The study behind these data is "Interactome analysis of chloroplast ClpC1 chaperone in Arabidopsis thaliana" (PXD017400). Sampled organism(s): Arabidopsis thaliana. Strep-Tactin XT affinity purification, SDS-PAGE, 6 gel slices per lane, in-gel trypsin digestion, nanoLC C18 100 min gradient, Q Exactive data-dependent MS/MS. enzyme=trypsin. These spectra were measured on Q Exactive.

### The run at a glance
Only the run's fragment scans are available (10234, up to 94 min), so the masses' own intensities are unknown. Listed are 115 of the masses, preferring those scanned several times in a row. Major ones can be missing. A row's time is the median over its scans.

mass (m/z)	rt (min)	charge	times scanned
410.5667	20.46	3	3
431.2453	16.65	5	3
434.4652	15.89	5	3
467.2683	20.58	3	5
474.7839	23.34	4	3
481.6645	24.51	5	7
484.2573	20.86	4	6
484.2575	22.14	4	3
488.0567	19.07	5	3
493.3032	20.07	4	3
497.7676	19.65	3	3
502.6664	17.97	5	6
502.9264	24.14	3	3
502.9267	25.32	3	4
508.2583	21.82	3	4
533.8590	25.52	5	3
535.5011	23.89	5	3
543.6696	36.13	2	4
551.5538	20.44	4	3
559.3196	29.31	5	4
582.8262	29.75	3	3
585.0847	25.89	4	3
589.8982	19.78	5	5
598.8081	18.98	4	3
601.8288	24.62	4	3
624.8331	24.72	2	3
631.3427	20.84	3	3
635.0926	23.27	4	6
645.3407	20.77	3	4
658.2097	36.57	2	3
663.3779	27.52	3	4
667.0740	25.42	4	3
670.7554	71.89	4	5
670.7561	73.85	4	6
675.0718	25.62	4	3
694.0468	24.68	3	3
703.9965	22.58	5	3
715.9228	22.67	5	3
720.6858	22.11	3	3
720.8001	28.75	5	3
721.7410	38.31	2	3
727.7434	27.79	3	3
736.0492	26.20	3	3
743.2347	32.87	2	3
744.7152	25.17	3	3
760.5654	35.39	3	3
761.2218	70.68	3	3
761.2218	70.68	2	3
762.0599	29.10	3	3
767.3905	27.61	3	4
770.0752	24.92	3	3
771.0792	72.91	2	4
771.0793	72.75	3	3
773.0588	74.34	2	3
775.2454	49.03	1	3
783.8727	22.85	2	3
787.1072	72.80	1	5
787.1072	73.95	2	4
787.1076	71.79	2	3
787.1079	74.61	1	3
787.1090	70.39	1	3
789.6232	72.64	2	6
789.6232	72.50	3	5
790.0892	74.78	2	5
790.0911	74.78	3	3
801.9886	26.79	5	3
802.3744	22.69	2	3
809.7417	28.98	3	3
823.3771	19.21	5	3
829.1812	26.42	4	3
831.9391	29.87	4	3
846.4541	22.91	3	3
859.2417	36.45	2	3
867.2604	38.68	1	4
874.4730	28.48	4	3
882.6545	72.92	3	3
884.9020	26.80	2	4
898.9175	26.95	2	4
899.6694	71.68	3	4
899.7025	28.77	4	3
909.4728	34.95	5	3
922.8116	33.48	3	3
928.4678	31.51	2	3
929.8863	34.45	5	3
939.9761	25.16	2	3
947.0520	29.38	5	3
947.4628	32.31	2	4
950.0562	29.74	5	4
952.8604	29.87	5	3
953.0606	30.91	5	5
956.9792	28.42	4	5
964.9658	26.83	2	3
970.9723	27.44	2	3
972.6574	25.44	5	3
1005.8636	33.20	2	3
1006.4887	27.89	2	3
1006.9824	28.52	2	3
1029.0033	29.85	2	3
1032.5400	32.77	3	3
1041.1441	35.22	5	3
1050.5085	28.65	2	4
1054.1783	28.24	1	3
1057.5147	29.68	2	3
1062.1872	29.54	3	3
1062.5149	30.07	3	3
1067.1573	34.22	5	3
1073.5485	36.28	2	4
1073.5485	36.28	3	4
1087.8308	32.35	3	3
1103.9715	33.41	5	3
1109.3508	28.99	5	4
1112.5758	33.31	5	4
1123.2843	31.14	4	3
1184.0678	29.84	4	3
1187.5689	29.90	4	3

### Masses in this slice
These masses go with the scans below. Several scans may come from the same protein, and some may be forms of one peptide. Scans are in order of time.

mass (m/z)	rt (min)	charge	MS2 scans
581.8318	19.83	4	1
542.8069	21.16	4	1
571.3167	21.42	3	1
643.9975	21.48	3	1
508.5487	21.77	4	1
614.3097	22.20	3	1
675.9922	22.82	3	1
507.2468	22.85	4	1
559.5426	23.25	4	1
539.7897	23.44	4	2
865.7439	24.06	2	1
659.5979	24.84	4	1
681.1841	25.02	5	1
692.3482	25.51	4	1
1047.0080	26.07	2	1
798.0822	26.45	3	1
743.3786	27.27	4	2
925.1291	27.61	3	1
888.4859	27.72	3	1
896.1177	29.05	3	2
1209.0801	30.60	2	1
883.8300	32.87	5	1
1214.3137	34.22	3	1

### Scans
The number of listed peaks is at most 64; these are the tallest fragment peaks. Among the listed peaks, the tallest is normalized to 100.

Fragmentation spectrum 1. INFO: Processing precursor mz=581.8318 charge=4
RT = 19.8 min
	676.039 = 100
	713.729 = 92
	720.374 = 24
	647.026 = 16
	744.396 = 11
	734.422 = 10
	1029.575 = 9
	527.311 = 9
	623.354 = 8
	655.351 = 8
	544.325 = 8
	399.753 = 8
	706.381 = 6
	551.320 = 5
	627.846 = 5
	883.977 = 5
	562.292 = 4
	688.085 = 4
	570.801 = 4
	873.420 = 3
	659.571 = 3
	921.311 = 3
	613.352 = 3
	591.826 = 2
Fragment annotation:
y7++	399.753
y10++ +SPA	527.311
y11++ +E	591.826
y15+++	551.320
y17+++ +SE	623.354
y18+++ +A	647.026
y19+++ +S	676.039
y20+++ +I	713.729
b10	1029.575
b7-H2O	655.351
b12-NH3++	627.846
Possible sequences:
* GKISASESRLIESPAPGIISRR: 90%

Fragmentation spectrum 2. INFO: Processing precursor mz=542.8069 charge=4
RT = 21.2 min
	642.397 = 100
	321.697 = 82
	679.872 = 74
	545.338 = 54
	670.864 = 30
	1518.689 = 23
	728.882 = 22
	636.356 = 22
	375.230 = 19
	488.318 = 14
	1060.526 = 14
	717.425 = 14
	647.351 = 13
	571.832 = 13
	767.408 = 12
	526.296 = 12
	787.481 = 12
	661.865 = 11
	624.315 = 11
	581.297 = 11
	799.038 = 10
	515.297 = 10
Fragment annotation:
y3 +ISR	375.230
y4 +I	488.318
y5 +G	545.338
y6 +P	642.397
y6++	321.697
b10++	515.297
b11++ +I	571.832
b12++ +E	636.356
b13++ +S	679.872
b6-H2O	526.296
b13-H2O++	670.864
Possible sequences:
* GKISASESRLIESPAPGIISR: 90%

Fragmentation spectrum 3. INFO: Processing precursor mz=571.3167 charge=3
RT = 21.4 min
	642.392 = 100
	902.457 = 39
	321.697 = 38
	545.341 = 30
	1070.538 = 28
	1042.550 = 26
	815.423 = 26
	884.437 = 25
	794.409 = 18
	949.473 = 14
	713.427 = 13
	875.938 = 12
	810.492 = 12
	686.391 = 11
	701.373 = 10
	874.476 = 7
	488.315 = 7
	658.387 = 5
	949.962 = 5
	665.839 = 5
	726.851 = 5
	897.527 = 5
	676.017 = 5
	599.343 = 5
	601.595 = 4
Against scan 2, the neutral mass is about 456.27 Da lighter. Shared peaks include scan 2's y4, y5, y6 and y6++.
Fragment annotation:
y4	488.315
y5 +G	545.341
y6 +P	642.392
y6++	321.697
y7 +A	713.427
y8 +P	810.492
y9 +S	897.527
b6	686.391
b7 +E	815.423
b8 +S	902.457
b10 +PA	1070.538
b8-H2O	884.437
a6	658.387
a10	1042.550
Possible sequences:
* SESRLIESPAPGIISR: 90%

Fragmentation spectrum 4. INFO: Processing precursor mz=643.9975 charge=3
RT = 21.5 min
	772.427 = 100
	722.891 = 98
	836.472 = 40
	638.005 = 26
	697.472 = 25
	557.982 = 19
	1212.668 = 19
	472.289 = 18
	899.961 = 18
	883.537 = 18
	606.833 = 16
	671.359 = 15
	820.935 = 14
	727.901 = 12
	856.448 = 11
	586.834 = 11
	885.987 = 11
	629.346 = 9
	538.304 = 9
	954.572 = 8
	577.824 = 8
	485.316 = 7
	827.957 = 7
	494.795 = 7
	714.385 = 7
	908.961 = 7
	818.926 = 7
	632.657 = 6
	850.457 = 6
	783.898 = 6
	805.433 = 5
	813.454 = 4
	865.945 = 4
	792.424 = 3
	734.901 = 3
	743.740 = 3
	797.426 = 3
Fragment annotation:
y6	697.472
y8 +GE	883.537
y9 +A	954.572
y12 +SGN	1212.668
y12++	606.833
y13++ +E	671.359
y14++ +L	727.901
y15++ +E	792.424
y16++ +G	820.935
y17++ +A	856.448
y18++ +S	899.961
Possible sequences:
* MSAGELESGNAGEPAKLIR: 99%

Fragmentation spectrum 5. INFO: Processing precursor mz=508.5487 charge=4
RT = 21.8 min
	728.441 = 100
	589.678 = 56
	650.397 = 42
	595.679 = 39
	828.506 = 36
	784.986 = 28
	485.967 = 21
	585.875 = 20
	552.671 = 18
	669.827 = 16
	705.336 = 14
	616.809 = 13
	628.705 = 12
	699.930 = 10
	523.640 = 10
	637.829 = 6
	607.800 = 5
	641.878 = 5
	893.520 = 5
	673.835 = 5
Fragment annotation:
y10++	585.875
y11++ +E	650.397
y12++ +V	699.930
y13++ +G	728.441
y13+++	485.967
y14++ +L	784.986
y16+++ +ES	595.679
y17+++ +V	628.705
b15++	828.506
b15+++	552.671
y11-NH3++	641.878
Possible sequences:
* FVESLGVEKIGKRLVNSR: 90%

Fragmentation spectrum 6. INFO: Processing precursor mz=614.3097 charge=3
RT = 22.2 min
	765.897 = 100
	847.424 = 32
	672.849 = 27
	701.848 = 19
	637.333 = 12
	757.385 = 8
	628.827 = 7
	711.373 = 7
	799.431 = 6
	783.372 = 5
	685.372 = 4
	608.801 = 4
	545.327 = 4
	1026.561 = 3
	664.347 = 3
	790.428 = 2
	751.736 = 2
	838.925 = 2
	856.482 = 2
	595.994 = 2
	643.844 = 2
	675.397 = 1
Fragment annotation:
y6	675.397
y7 +D	790.428
y11++	637.333
y12++ +A	672.849
y13++ +W	765.897
y14++ +Y	847.424
y11-NH3++	628.827
y12-NH3++	664.347
y13-NH3++	757.385
y14-NH3++	838.925
Possible sequences:
* FYWAPTREDRIGVCK: 90%

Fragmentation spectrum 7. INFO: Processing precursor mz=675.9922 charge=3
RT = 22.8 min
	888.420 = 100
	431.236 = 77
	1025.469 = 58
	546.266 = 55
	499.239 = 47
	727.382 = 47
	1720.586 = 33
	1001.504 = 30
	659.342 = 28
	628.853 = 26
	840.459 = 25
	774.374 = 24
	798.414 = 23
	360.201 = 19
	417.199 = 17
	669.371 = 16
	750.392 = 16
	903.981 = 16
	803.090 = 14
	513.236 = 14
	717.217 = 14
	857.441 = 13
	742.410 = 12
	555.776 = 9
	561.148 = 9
Fragment annotation:
y4	360.201
y5 +A	431.236
y6 +D	546.266
y7 +L	659.342
y8 +D	774.374
y9 +N	888.420
y10 +I	1001.504
b8	1025.469
b8++	513.236
Possible sequences:
* KGKMC(cam)C(cam)LFINDLDAGAGR: 90%

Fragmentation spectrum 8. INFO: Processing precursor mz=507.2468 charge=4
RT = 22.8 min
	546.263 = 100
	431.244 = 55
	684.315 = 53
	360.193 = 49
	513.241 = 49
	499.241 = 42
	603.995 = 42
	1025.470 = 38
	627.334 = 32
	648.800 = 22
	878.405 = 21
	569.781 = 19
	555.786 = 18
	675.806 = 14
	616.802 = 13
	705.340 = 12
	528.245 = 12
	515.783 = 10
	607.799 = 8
The same neutral mass as scan 7, in a different charge state and at about the same time. Recurring here: scan 7's b8, b8++ and y6.
Fragment annotation:
y6	546.263
b7	878.405
b8 +F	1025.470
b8++	513.241
b9++ +I	569.781
b11++ +ND	684.315
b11-NH3++	675.806
Possible sequences:
* KGKMC(cam)C(cam)LFINDLDAGAGR: 90%

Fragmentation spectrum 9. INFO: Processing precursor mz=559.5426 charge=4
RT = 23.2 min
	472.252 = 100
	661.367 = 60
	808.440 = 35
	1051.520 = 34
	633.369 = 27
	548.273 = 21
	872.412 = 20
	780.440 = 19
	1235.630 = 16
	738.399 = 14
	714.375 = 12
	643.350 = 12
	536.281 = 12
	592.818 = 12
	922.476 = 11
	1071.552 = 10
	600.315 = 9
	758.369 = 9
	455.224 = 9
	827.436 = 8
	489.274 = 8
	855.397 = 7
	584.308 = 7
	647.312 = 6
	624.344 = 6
Fragment annotation:
y4	472.252
y5 +Q	600.315
y7 +TG	758.369
y8 +N	872.412
y10 +AK	1071.552
y10++	536.281
y11++ +L	592.818
y13++ +NE	714.375
b4	548.273
b5 +L	661.367
b6 +F	808.440
b7 +N	922.476
b8 +E	1051.520
b10 +LA	1235.630
y4-NH3	455.224
y8-NH3	855.397
y11-NH3++	584.308
b5-H2O	643.350
a5	633.369
a6	780.440
Possible sequences:
* IRDYLFNELAKNTGQPAER: 99%

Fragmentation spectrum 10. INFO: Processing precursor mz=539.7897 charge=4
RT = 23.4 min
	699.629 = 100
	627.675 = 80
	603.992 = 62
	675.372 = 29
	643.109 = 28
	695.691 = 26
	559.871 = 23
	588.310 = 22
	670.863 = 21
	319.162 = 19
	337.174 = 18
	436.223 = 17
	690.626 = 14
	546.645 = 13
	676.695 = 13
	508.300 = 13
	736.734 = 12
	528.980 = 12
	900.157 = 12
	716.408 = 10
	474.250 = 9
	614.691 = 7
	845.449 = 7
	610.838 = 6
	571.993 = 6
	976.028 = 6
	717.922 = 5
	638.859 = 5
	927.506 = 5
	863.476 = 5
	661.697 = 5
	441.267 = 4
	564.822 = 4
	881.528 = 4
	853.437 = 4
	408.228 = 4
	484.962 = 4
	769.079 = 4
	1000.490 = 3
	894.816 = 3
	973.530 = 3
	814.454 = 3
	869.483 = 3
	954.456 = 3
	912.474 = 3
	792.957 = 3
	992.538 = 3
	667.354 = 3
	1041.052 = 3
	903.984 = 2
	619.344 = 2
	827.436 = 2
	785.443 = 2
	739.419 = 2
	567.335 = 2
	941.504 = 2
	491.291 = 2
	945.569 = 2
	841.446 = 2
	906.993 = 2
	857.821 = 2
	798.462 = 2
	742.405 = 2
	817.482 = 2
Fragment annotation: none made
Possible sequences: unassigned

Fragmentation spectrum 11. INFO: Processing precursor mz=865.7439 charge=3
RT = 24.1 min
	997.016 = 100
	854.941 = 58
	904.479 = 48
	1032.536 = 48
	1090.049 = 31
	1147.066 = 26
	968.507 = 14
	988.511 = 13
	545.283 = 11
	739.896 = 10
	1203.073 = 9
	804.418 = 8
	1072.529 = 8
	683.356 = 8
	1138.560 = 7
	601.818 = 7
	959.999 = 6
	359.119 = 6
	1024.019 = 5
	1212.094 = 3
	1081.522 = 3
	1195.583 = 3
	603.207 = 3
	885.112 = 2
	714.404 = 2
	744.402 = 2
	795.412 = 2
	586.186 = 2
Fragment annotation:
y9++	545.283
y10++ +I	601.818
y11++ +Y	683.356
y12++ +L	739.896
y13++ +E	804.418
y14++ +T	854.941
y15++ +V	904.479
y16++ +Q	968.507
y17++ +G	997.016
y18++ +A	1032.536
y19++ +D	1090.049
y20++ +N	1147.066
b5	603.207
y9-NH3	1072.529
y13-H2O++	795.412
y16-NH3++	959.999
y17-NH3++	988.511
y18-NH3++	1024.019
y20-NH3++	1138.560
y21-NH3++	1203.073
b5-NH3	586.186
internal-END	359.119
Possible sequences:
* (ac)-MENDAGQVTELYIPRKC(cam)SATNR: 99%

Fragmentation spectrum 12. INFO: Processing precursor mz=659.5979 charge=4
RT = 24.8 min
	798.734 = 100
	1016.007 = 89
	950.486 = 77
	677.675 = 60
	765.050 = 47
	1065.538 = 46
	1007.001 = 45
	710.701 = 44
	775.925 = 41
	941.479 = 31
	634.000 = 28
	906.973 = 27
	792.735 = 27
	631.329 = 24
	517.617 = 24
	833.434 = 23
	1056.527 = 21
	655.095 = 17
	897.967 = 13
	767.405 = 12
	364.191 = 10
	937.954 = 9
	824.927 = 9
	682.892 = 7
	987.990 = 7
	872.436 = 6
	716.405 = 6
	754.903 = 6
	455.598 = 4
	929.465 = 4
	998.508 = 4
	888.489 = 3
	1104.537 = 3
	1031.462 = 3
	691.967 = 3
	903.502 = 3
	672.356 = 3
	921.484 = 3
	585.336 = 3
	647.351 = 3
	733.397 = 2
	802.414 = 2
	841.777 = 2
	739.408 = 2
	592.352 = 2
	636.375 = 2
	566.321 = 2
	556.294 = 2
Fragment annotation:
y11++	682.892
y11+++	455.598
y13++ +GE	775.925
y13+++	517.617
y14++ +D	833.434
y15++ +F	906.973
y16++ +S	950.486
y16+++	634.000
y17++ +M	1016.007
y17+++	677.675
y18++ +V	1065.538
y18+++	710.701
y19+++ +Y	765.050
y20+++ +T	798.734
y21++++ +K	631.329
y13-NH3++	767.405
y14-NH3++	824.927
y15-H2O++	897.967
y16-H2O++	941.479
y17-H2O++	1007.001
y18-H2O++	1056.527
p-H2O++++	655.095
Possible sequences:
* LKTYVMSFDGETLQRYATIRSR: 90%

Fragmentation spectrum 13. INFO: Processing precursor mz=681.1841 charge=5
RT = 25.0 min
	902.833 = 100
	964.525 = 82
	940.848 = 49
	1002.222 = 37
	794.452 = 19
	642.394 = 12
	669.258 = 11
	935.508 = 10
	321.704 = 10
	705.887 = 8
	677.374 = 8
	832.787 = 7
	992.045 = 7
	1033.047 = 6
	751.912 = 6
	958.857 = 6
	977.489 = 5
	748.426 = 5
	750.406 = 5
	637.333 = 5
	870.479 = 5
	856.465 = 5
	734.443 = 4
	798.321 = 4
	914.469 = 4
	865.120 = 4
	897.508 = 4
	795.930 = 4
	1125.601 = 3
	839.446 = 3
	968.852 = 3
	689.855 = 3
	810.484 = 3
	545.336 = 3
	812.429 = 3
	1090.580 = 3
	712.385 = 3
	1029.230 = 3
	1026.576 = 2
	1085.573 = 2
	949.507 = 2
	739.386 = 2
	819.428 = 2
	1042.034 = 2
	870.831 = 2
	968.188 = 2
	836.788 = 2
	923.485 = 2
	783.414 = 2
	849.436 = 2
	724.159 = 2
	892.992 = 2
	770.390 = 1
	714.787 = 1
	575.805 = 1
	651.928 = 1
Compared with scan 2, this peptide measures about 1233.69 Da heavier. Recurring here: that scan's y5, y6 and y6++.
Fragment annotation:
y5	545.336
y6 +P	642.394
y6++	321.704
y8 +PA	810.484
y9 +S	897.508
y10 +E	1026.576
y14++	748.426
y16++ +SE	856.465
y18++ +SA	935.508
y19++ +I	992.045
y23+++	794.452
y24+++ +D	832.787
y25+++ +I	870.479
y26+++ +P	902.833
y27+++ +N	940.848
y28+++ +A	964.525
y29+++ +L	1002.222
Possible sequences:
* VINALANPIDGRGKISASESRLIESPAPGIISR: 99%

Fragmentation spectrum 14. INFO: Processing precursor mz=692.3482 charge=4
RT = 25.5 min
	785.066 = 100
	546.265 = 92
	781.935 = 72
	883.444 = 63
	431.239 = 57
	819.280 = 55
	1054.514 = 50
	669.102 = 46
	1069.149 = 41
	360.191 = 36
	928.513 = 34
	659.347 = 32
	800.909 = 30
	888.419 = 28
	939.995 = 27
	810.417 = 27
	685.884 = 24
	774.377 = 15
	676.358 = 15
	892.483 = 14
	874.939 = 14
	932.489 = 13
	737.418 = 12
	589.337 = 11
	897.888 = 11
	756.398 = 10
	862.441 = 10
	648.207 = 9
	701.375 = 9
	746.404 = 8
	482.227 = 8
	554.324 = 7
Against scan 8, the neutral mass is about 740.41 Da heavier. The peaks in common include that scan's y6. Shifted by that mass, divided by the ion's charge: that scan's b8++ to 883.444 (b15++ here), b9++ to 939.995 (b16++ here), b11++ to 1054.514 (b18++ here).
Fragment annotation:
y5	431.239
y6 +D	546.265
y7 +L	659.347
y8 +D	774.377
y9 +N	888.419
y20+++	756.398
b15++	883.444
b16++ +I	939.995
b18++ +ND	1054.514
b5-H2O	482.227
b14-H2O++	800.909
b15-NH3++	874.939
Possible sequences:
* EAADLIKKGKMC(cam)C(cam)LFINDLDAGAGR: 90%

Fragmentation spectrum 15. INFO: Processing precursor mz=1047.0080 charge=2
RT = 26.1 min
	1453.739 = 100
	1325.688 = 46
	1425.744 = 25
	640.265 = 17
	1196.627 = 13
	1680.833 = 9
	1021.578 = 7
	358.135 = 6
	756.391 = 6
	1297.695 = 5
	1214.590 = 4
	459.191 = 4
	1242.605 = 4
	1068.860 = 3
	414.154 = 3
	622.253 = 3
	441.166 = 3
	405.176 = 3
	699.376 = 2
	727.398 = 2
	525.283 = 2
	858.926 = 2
Fragment annotation:
y5	640.265
b6	699.376
b7 +G	756.391
b10++ +PPV	525.283
b11 +F	1196.627
b12 +E	1325.688
b13 +Q	1453.739
y5-H2O	622.253
a13	1425.744
internal-FEQ	405.176
internal-PEMT	459.191
Possible sequences:
* LVNSREGPPVFEQPEMTY: 90%

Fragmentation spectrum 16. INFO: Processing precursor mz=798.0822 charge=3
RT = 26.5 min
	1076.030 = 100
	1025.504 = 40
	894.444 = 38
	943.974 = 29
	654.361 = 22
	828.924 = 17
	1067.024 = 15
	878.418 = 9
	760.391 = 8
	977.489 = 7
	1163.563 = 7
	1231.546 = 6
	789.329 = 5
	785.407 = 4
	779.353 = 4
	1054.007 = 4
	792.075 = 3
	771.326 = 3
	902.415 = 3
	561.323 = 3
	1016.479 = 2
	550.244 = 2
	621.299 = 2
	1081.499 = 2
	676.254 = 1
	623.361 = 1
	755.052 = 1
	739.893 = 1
Compared with scan 12, the neutral mass is about 243.14 Da lighter. Shifted by that mass, divided by the ion's charge: that scan's y11++ to 561.323 (y9++ here), y13++ to 654.361 (y11++ here), y15++ to 785.407 (y13++ here), y16++ to 828.924 (y14++ here), y17++ to 894.444 (y15++ here).
Fragment annotation:
y5	623.361
y9++	561.323
y11++ +GE	654.361
y13++ +FD	785.407
y14++ +S	828.924
y15++ +M	894.444
y16++ +V	943.974
y17++ +Y	1025.504
y18++ +T	1076.030
y19+++ +K	760.391
y18-H2O++	1067.024
p-H2O+++	792.075
Possible sequences:
* LKTYVMSFDGETLQRYATIR: 90%

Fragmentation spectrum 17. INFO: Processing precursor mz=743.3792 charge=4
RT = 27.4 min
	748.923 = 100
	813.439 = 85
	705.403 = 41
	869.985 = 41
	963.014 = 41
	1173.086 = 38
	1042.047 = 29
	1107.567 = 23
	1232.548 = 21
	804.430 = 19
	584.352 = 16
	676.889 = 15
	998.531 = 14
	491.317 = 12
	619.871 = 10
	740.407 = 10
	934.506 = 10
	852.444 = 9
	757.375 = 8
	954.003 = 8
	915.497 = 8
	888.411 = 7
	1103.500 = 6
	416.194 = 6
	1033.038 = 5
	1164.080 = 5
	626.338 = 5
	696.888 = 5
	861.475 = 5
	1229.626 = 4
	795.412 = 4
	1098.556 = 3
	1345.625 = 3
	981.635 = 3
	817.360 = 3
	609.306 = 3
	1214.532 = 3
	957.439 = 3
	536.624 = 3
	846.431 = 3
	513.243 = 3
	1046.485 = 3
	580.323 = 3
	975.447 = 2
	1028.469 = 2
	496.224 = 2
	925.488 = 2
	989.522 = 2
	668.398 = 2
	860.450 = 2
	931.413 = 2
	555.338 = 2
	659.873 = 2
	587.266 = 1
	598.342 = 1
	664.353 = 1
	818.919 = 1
Fragment annotation:
y8	981.635
y8++	491.317
y10++ +GE	584.352
y11++ +A	619.871
y12++ +N	676.889
y13++ +G	705.403
y14++ +S	748.923
y15++ +E	813.439
y16++ +L	869.985
y16+++	580.323
y17++ +E	934.506
y18++ +G	963.014
y19++ +A	998.531
y20++ +S	1042.047
y21++ +M	1107.567
y22++ +M	1173.086
y23++ +I	1229.626
y24+++ +P	852.444
b4	416.194
b5 +P	513.243
b6 +I	626.338
b7 +M	757.375
b8 +M	888.411
b9 +S	975.447
b10 +A	1046.485
b11 +G	1103.500
b12 +E	1232.548
b13 +L	1345.625
y4-NH3	555.338
y13-NH3++	696.888
y14-NH3++	740.407
y15-H2O++	804.430
y16-NH3++	861.475
y17-H2O++	925.488
y18-H2O++	954.003
y19-H2O++	989.522
y20-H2O++	1033.038
y21-H2O++	1098.556
y22-H2O++	1164.080
b5-NH3	496.224
b6-NH3	609.306
b9-H2O	957.439
b10-H2O	1028.469
b12-H2O	1214.532
a6	598.342
Possible sequences:
* MGINPIMMSAGELESGNAGEPAKLIRQR: 99%

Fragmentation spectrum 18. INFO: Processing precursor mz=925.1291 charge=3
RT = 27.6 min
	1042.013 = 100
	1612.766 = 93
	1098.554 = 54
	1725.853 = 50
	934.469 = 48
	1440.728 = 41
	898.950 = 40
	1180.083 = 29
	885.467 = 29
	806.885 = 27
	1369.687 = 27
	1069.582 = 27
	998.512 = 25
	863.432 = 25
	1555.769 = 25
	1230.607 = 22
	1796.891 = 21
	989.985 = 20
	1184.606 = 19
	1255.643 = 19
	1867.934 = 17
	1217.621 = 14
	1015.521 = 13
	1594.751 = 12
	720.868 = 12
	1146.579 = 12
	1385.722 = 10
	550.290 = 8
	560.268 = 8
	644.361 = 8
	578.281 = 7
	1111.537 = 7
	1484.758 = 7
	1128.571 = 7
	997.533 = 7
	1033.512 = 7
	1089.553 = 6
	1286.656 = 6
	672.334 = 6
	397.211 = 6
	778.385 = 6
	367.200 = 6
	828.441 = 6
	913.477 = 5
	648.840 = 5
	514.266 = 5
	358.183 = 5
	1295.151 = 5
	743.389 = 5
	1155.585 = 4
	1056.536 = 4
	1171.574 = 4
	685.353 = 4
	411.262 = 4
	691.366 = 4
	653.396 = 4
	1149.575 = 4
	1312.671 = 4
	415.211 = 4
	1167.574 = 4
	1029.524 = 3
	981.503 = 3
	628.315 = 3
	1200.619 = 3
Fragment annotation:
y3 +YGK	367.200
y4 +F	514.266
y6 +GT	672.334
y7 +R	828.441
y8 +G	885.467
y10 +AI	1069.582
y11 +D	1184.606
y12 +A	1255.643
y12++	628.315
y13 +N	1369.687
y13++	685.353
y14 +A	1440.728
y14++	720.868
y15 +D	1555.769
y16 +G	1612.766
y16++	806.885
y17 +L	1725.853
y17++	863.432
y18 +A	1796.891
y18++	898.950
y19 +A	1867.934
y19++	934.469
y20++ +Q	998.512
y21++ +S	1042.013
y22++ +L	1098.554
y23++ +Y	1180.083
y24++ +T	1230.607
y25++ +E	1295.151
b4	415.211
b5 +Y	578.281
b6 +L	691.366
b7 +S	778.385
y9-NH3	981.503
y11-NH3	1167.574
y16-H2O	1594.751
y20-NH3++	989.985
y21-NH3++	1033.512
y22-H2O++	1089.553
y23-NH3++	1171.574
b4-H2O	397.211
b5-H2O	560.268
b12-H2O	1200.619
a5	550.290
Possible sequences:
* LAETYLSQAALGDANADAIGRGTFYGK: 99%

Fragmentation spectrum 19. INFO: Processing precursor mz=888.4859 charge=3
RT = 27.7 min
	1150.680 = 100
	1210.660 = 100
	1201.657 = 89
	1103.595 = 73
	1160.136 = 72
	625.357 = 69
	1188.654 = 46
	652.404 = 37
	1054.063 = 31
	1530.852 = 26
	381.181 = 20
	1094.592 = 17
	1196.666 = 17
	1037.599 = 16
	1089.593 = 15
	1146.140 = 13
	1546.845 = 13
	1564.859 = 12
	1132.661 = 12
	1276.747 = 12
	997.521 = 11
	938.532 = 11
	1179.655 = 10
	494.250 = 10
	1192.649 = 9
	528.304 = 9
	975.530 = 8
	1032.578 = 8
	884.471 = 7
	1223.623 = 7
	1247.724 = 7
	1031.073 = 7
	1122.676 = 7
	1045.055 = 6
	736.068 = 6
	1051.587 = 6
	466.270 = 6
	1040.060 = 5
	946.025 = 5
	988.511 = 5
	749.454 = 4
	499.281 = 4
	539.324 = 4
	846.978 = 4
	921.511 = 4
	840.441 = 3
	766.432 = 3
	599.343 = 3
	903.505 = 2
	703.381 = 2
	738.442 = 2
Fragment annotation:
y19++	1089.593
y20++ +I	1146.140
b6	599.343
b10	1094.592
b11 +E	1223.623
b16++	884.471
b18++ +PE	997.521
b19++ +I	1054.063
b20++ +V	1103.595
b21++ +I	1160.136
b22++ +T	1210.660
y5-H2O	539.324
y6-H2O	652.404
b9-H2O	975.530
b18-H2O++	988.511
b19-H2O++	1045.055
b22-H2O++	1201.657
Possible sequences:
* ESVGIIEKHTEALFGRPEIVITPQ: 90%

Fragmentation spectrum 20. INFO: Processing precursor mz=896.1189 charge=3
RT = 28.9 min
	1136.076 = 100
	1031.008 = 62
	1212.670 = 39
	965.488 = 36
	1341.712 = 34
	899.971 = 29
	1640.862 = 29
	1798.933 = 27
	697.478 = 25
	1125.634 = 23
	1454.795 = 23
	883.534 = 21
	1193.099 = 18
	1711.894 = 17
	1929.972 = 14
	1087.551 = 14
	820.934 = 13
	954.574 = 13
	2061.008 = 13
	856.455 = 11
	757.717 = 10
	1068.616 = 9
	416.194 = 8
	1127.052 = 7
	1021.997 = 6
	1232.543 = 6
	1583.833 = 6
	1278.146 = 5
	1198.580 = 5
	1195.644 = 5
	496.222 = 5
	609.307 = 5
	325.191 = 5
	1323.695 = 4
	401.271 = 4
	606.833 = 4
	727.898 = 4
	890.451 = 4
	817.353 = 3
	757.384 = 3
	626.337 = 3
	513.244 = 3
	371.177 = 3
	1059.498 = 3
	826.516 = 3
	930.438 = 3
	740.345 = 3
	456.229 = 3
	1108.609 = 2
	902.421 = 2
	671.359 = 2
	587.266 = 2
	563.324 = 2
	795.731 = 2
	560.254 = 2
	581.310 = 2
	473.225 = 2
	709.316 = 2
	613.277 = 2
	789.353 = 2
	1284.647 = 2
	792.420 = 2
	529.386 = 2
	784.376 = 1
Against scan 17, this peptide measures about 284.15 Da lighter. The peaks in common include scan 17's b4, b5, b6 and b12. Shifted by that mass, divided by the ion's charge: that scan's y8 to 697.478 (y6 here), y13++ to 563.324 (y11++ here), y14++ to 606.833 (y12++ here), y15++ to 671.359 (y13++ here), y16++ to 727.898 (y14++ here).
Fragment annotation:
y4	529.386
y6 +PA	697.478
y7 +E	826.516
y8 +G	883.534
y9 +A	954.574
y10 +N	1068.616
y11 +G	1125.634
y11++	563.324
y12 +S	1212.670
y12++	606.833
y13 +E	1341.712
y13++	671.359
y14 +L	1454.795
y14++	727.898
y15 +E	1583.833
y15++	792.420
y16 +G	1640.862
y16++	820.934
y17 +A	1711.894
y17++	856.455
y18 +S	1798.933
y18++	899.971
y19 +M	1929.972
y19++	965.488
y20 +M	2061.008
y20++	1031.008
y21++ +I	1087.551
y22++ +P	1136.076
y23++ +N	1193.099
y23+++	795.731
y25++ +GI	1278.146
b4	416.194
b5 +P	513.244
b6 +I	626.337
b12	1232.543
y11-NH3	1108.609
y12-NH3	1195.644
y13-H2O	1323.695
y20-H2O++	1021.997
b5-NH3	496.222
b6-NH3	609.307
b7-NH3	740.345
p-NH3+++	890.451
internal-NPIM	456.229
internal-PIMM	473.225
internal-PIMMS	560.254
Possible sequences:
* MGINPIMMSAGELESGNAGEPAKLIR: 99%

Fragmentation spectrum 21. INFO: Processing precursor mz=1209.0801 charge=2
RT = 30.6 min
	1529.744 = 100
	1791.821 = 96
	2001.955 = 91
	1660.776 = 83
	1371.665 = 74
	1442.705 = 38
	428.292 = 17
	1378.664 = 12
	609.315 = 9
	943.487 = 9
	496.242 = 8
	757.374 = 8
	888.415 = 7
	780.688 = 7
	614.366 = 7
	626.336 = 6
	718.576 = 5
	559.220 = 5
Against scan 20, this peptide measures about 269.19 Da lighter. Recurring here: scan 20's b6. Moved by the same mass: that scan's y6 to 428.292 (y4 here), y12 to 943.487 (y10 here), y16 to 1371.665 (y14 here), y17 to 1442.705 (y15 here), y18 to 1529.744 (y16 here).
Fragment annotation:
y4	428.292
y10	943.487
y14	1371.665
y15 +A	1442.705
y16 +S	1529.744
y17 +M	1660.776
y18 +M	1791.821
y20 +PI	2001.955
b6	626.336
b7 +M	757.374
b8 +M	888.415
b6-NH3	609.315
Possible sequences:
* MGINPIMMSAGELESGNAGEPAKL: 90%

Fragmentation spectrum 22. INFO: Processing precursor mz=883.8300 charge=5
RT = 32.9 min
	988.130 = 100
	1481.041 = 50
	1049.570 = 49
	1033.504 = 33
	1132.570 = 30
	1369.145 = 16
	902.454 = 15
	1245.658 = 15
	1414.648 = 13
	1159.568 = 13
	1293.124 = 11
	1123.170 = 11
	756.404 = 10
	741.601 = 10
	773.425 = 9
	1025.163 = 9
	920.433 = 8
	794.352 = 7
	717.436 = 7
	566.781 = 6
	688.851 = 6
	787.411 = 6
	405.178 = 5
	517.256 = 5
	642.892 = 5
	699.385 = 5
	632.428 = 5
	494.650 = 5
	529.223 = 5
Fragment annotation:
y6	773.425
y7 +E	902.454
y8 +M	1033.504
y8++	517.256
y9 +V	1132.570
y10 +L	1245.658
y11++ +M	688.851
y15++	920.433
y24+++	988.130
b6	699.385
b7 +G	756.404
b10 +PPV	1049.570
internal-FEQ	405.178
Possible sequences:
* LVNSREGPPVFEQPEMTYEKLMEYGNMLVMEQENVKR: 90%

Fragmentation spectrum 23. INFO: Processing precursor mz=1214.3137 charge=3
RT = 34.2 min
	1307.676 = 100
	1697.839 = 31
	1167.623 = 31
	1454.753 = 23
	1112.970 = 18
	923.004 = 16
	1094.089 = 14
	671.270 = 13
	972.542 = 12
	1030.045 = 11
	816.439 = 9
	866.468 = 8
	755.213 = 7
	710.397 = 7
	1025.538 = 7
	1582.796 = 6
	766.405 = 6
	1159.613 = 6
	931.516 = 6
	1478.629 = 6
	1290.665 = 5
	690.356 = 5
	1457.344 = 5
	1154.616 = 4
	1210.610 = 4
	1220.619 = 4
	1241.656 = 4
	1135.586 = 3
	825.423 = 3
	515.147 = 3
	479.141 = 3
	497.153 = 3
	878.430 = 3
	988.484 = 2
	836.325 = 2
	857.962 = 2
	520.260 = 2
Fragment annotation:
y6	710.397
y7 +D	825.423
y9 +SI	1025.538
y11 +GQ	1210.610
y12 +P	1307.676
y13 +F	1454.753
y14 +Q	1582.796
y15 +D	1697.839
b6	690.356
b13++	766.405
b15++ +VT	866.468
b16++ +L	923.004
b17++ +V	972.542
b18++ +D	1030.045
b19++ +Q	1094.089
b20++ +F	1167.623
y10-H2O	1135.586
y12-NH3	1290.665
b15-NH3++	857.962
Possible sequences:
* GIFRTDKIKDEDIVTLVDQFPGQSIDFFGALR: 90%

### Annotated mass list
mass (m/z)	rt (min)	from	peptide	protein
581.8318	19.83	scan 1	GKISASESRLIESPAPGIISRR	atpA
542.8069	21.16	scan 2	GKISASESRLIESPAPGIISR	atpA
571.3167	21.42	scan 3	SESRLIESPAPGIISR	atpA
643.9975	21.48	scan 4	MSAGELESGNAGEPAKLIR	RCA
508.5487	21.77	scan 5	FVESLGVEKIGKRLVNSR	RCA
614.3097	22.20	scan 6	FYWAPTREDRIGVCK	RCA
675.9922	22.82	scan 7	KGKMC(cam)C(cam)LFINDLDAGAGR	RCA
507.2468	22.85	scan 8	KGKMC(cam)C(cam)LFINDLDAGAGR	RCA
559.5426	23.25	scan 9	IRDYLFNELAKNTGQPAER	CLPR2
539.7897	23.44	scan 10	unknown	-
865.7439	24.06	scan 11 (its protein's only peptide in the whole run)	(ac)-MENDAGQVTELYIPRKC(cam)SATNR	RPS21B (rests on one peptide)
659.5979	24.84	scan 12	LKTYVMSFDGETLQRYATIRSR	Alanine-tRNA ligase, putative (DUF760) (Q9LP80)
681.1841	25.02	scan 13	VINALANPIDGRGKISASESRLIESPAPGIISR	atpA
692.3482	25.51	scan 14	EAADLIKKGKMC(cam)C(cam)LFINDLDAGAGR	RCA
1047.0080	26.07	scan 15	LVNSREGPPVFEQPEMTY	RCA
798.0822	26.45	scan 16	LKTYVMSFDGETLQRYATIR	Alanine-tRNA ligase, putative (DUF760) (Q9LP80)
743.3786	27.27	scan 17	MGINPIMMSAGELESGNAGEPAKLIRQR	RCA
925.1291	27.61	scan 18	LAETYLSQAALGDANADAIGRGTFYGK	RCA
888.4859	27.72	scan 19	ESVGIIEKHTEALFGRPEIVITPQ	Alanine-tRNA ligase, putative (DUF760) (Q9LP80)
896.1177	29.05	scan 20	MGINPIMMSAGELESGNAGEPAKLIR	RCA
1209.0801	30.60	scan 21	MGINPIMMSAGELESGNAGEPAKL	RCA
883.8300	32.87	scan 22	LVNSREGPPVFEQPEMTYEKLMEYGNMLVMEQENVKR	RCA
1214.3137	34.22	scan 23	GIFRTDKIKDEDIVTLVDQFPGQSIDFFGALR	RCA

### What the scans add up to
- Scans 1, 2, 3 and 13: 4 peptides of ATP synthase subunit alpha, chloroplastic (atpA, P56757). These scans cover residues 108-141 of its 507 residues.
- Scans 4, 5, 6, 7, 8, 14, 15, 17, 18, 20, 21, 22 and 23: 12 peptides of Ribulose bisphosphate carboxylase/oxygenase activase, chloroplastic (RCA, P10896). These scans cover residues 182-209, 212-236, 303-349, 360-409 and 412-438 of its 474 residues.
- Scans 12, 16 and 19: 3 peptides of Alanine-tRNA ligase, putative (DUF760) (At1g48450, Q9LP80). These scans cover residues 330-375 of its 423 residues.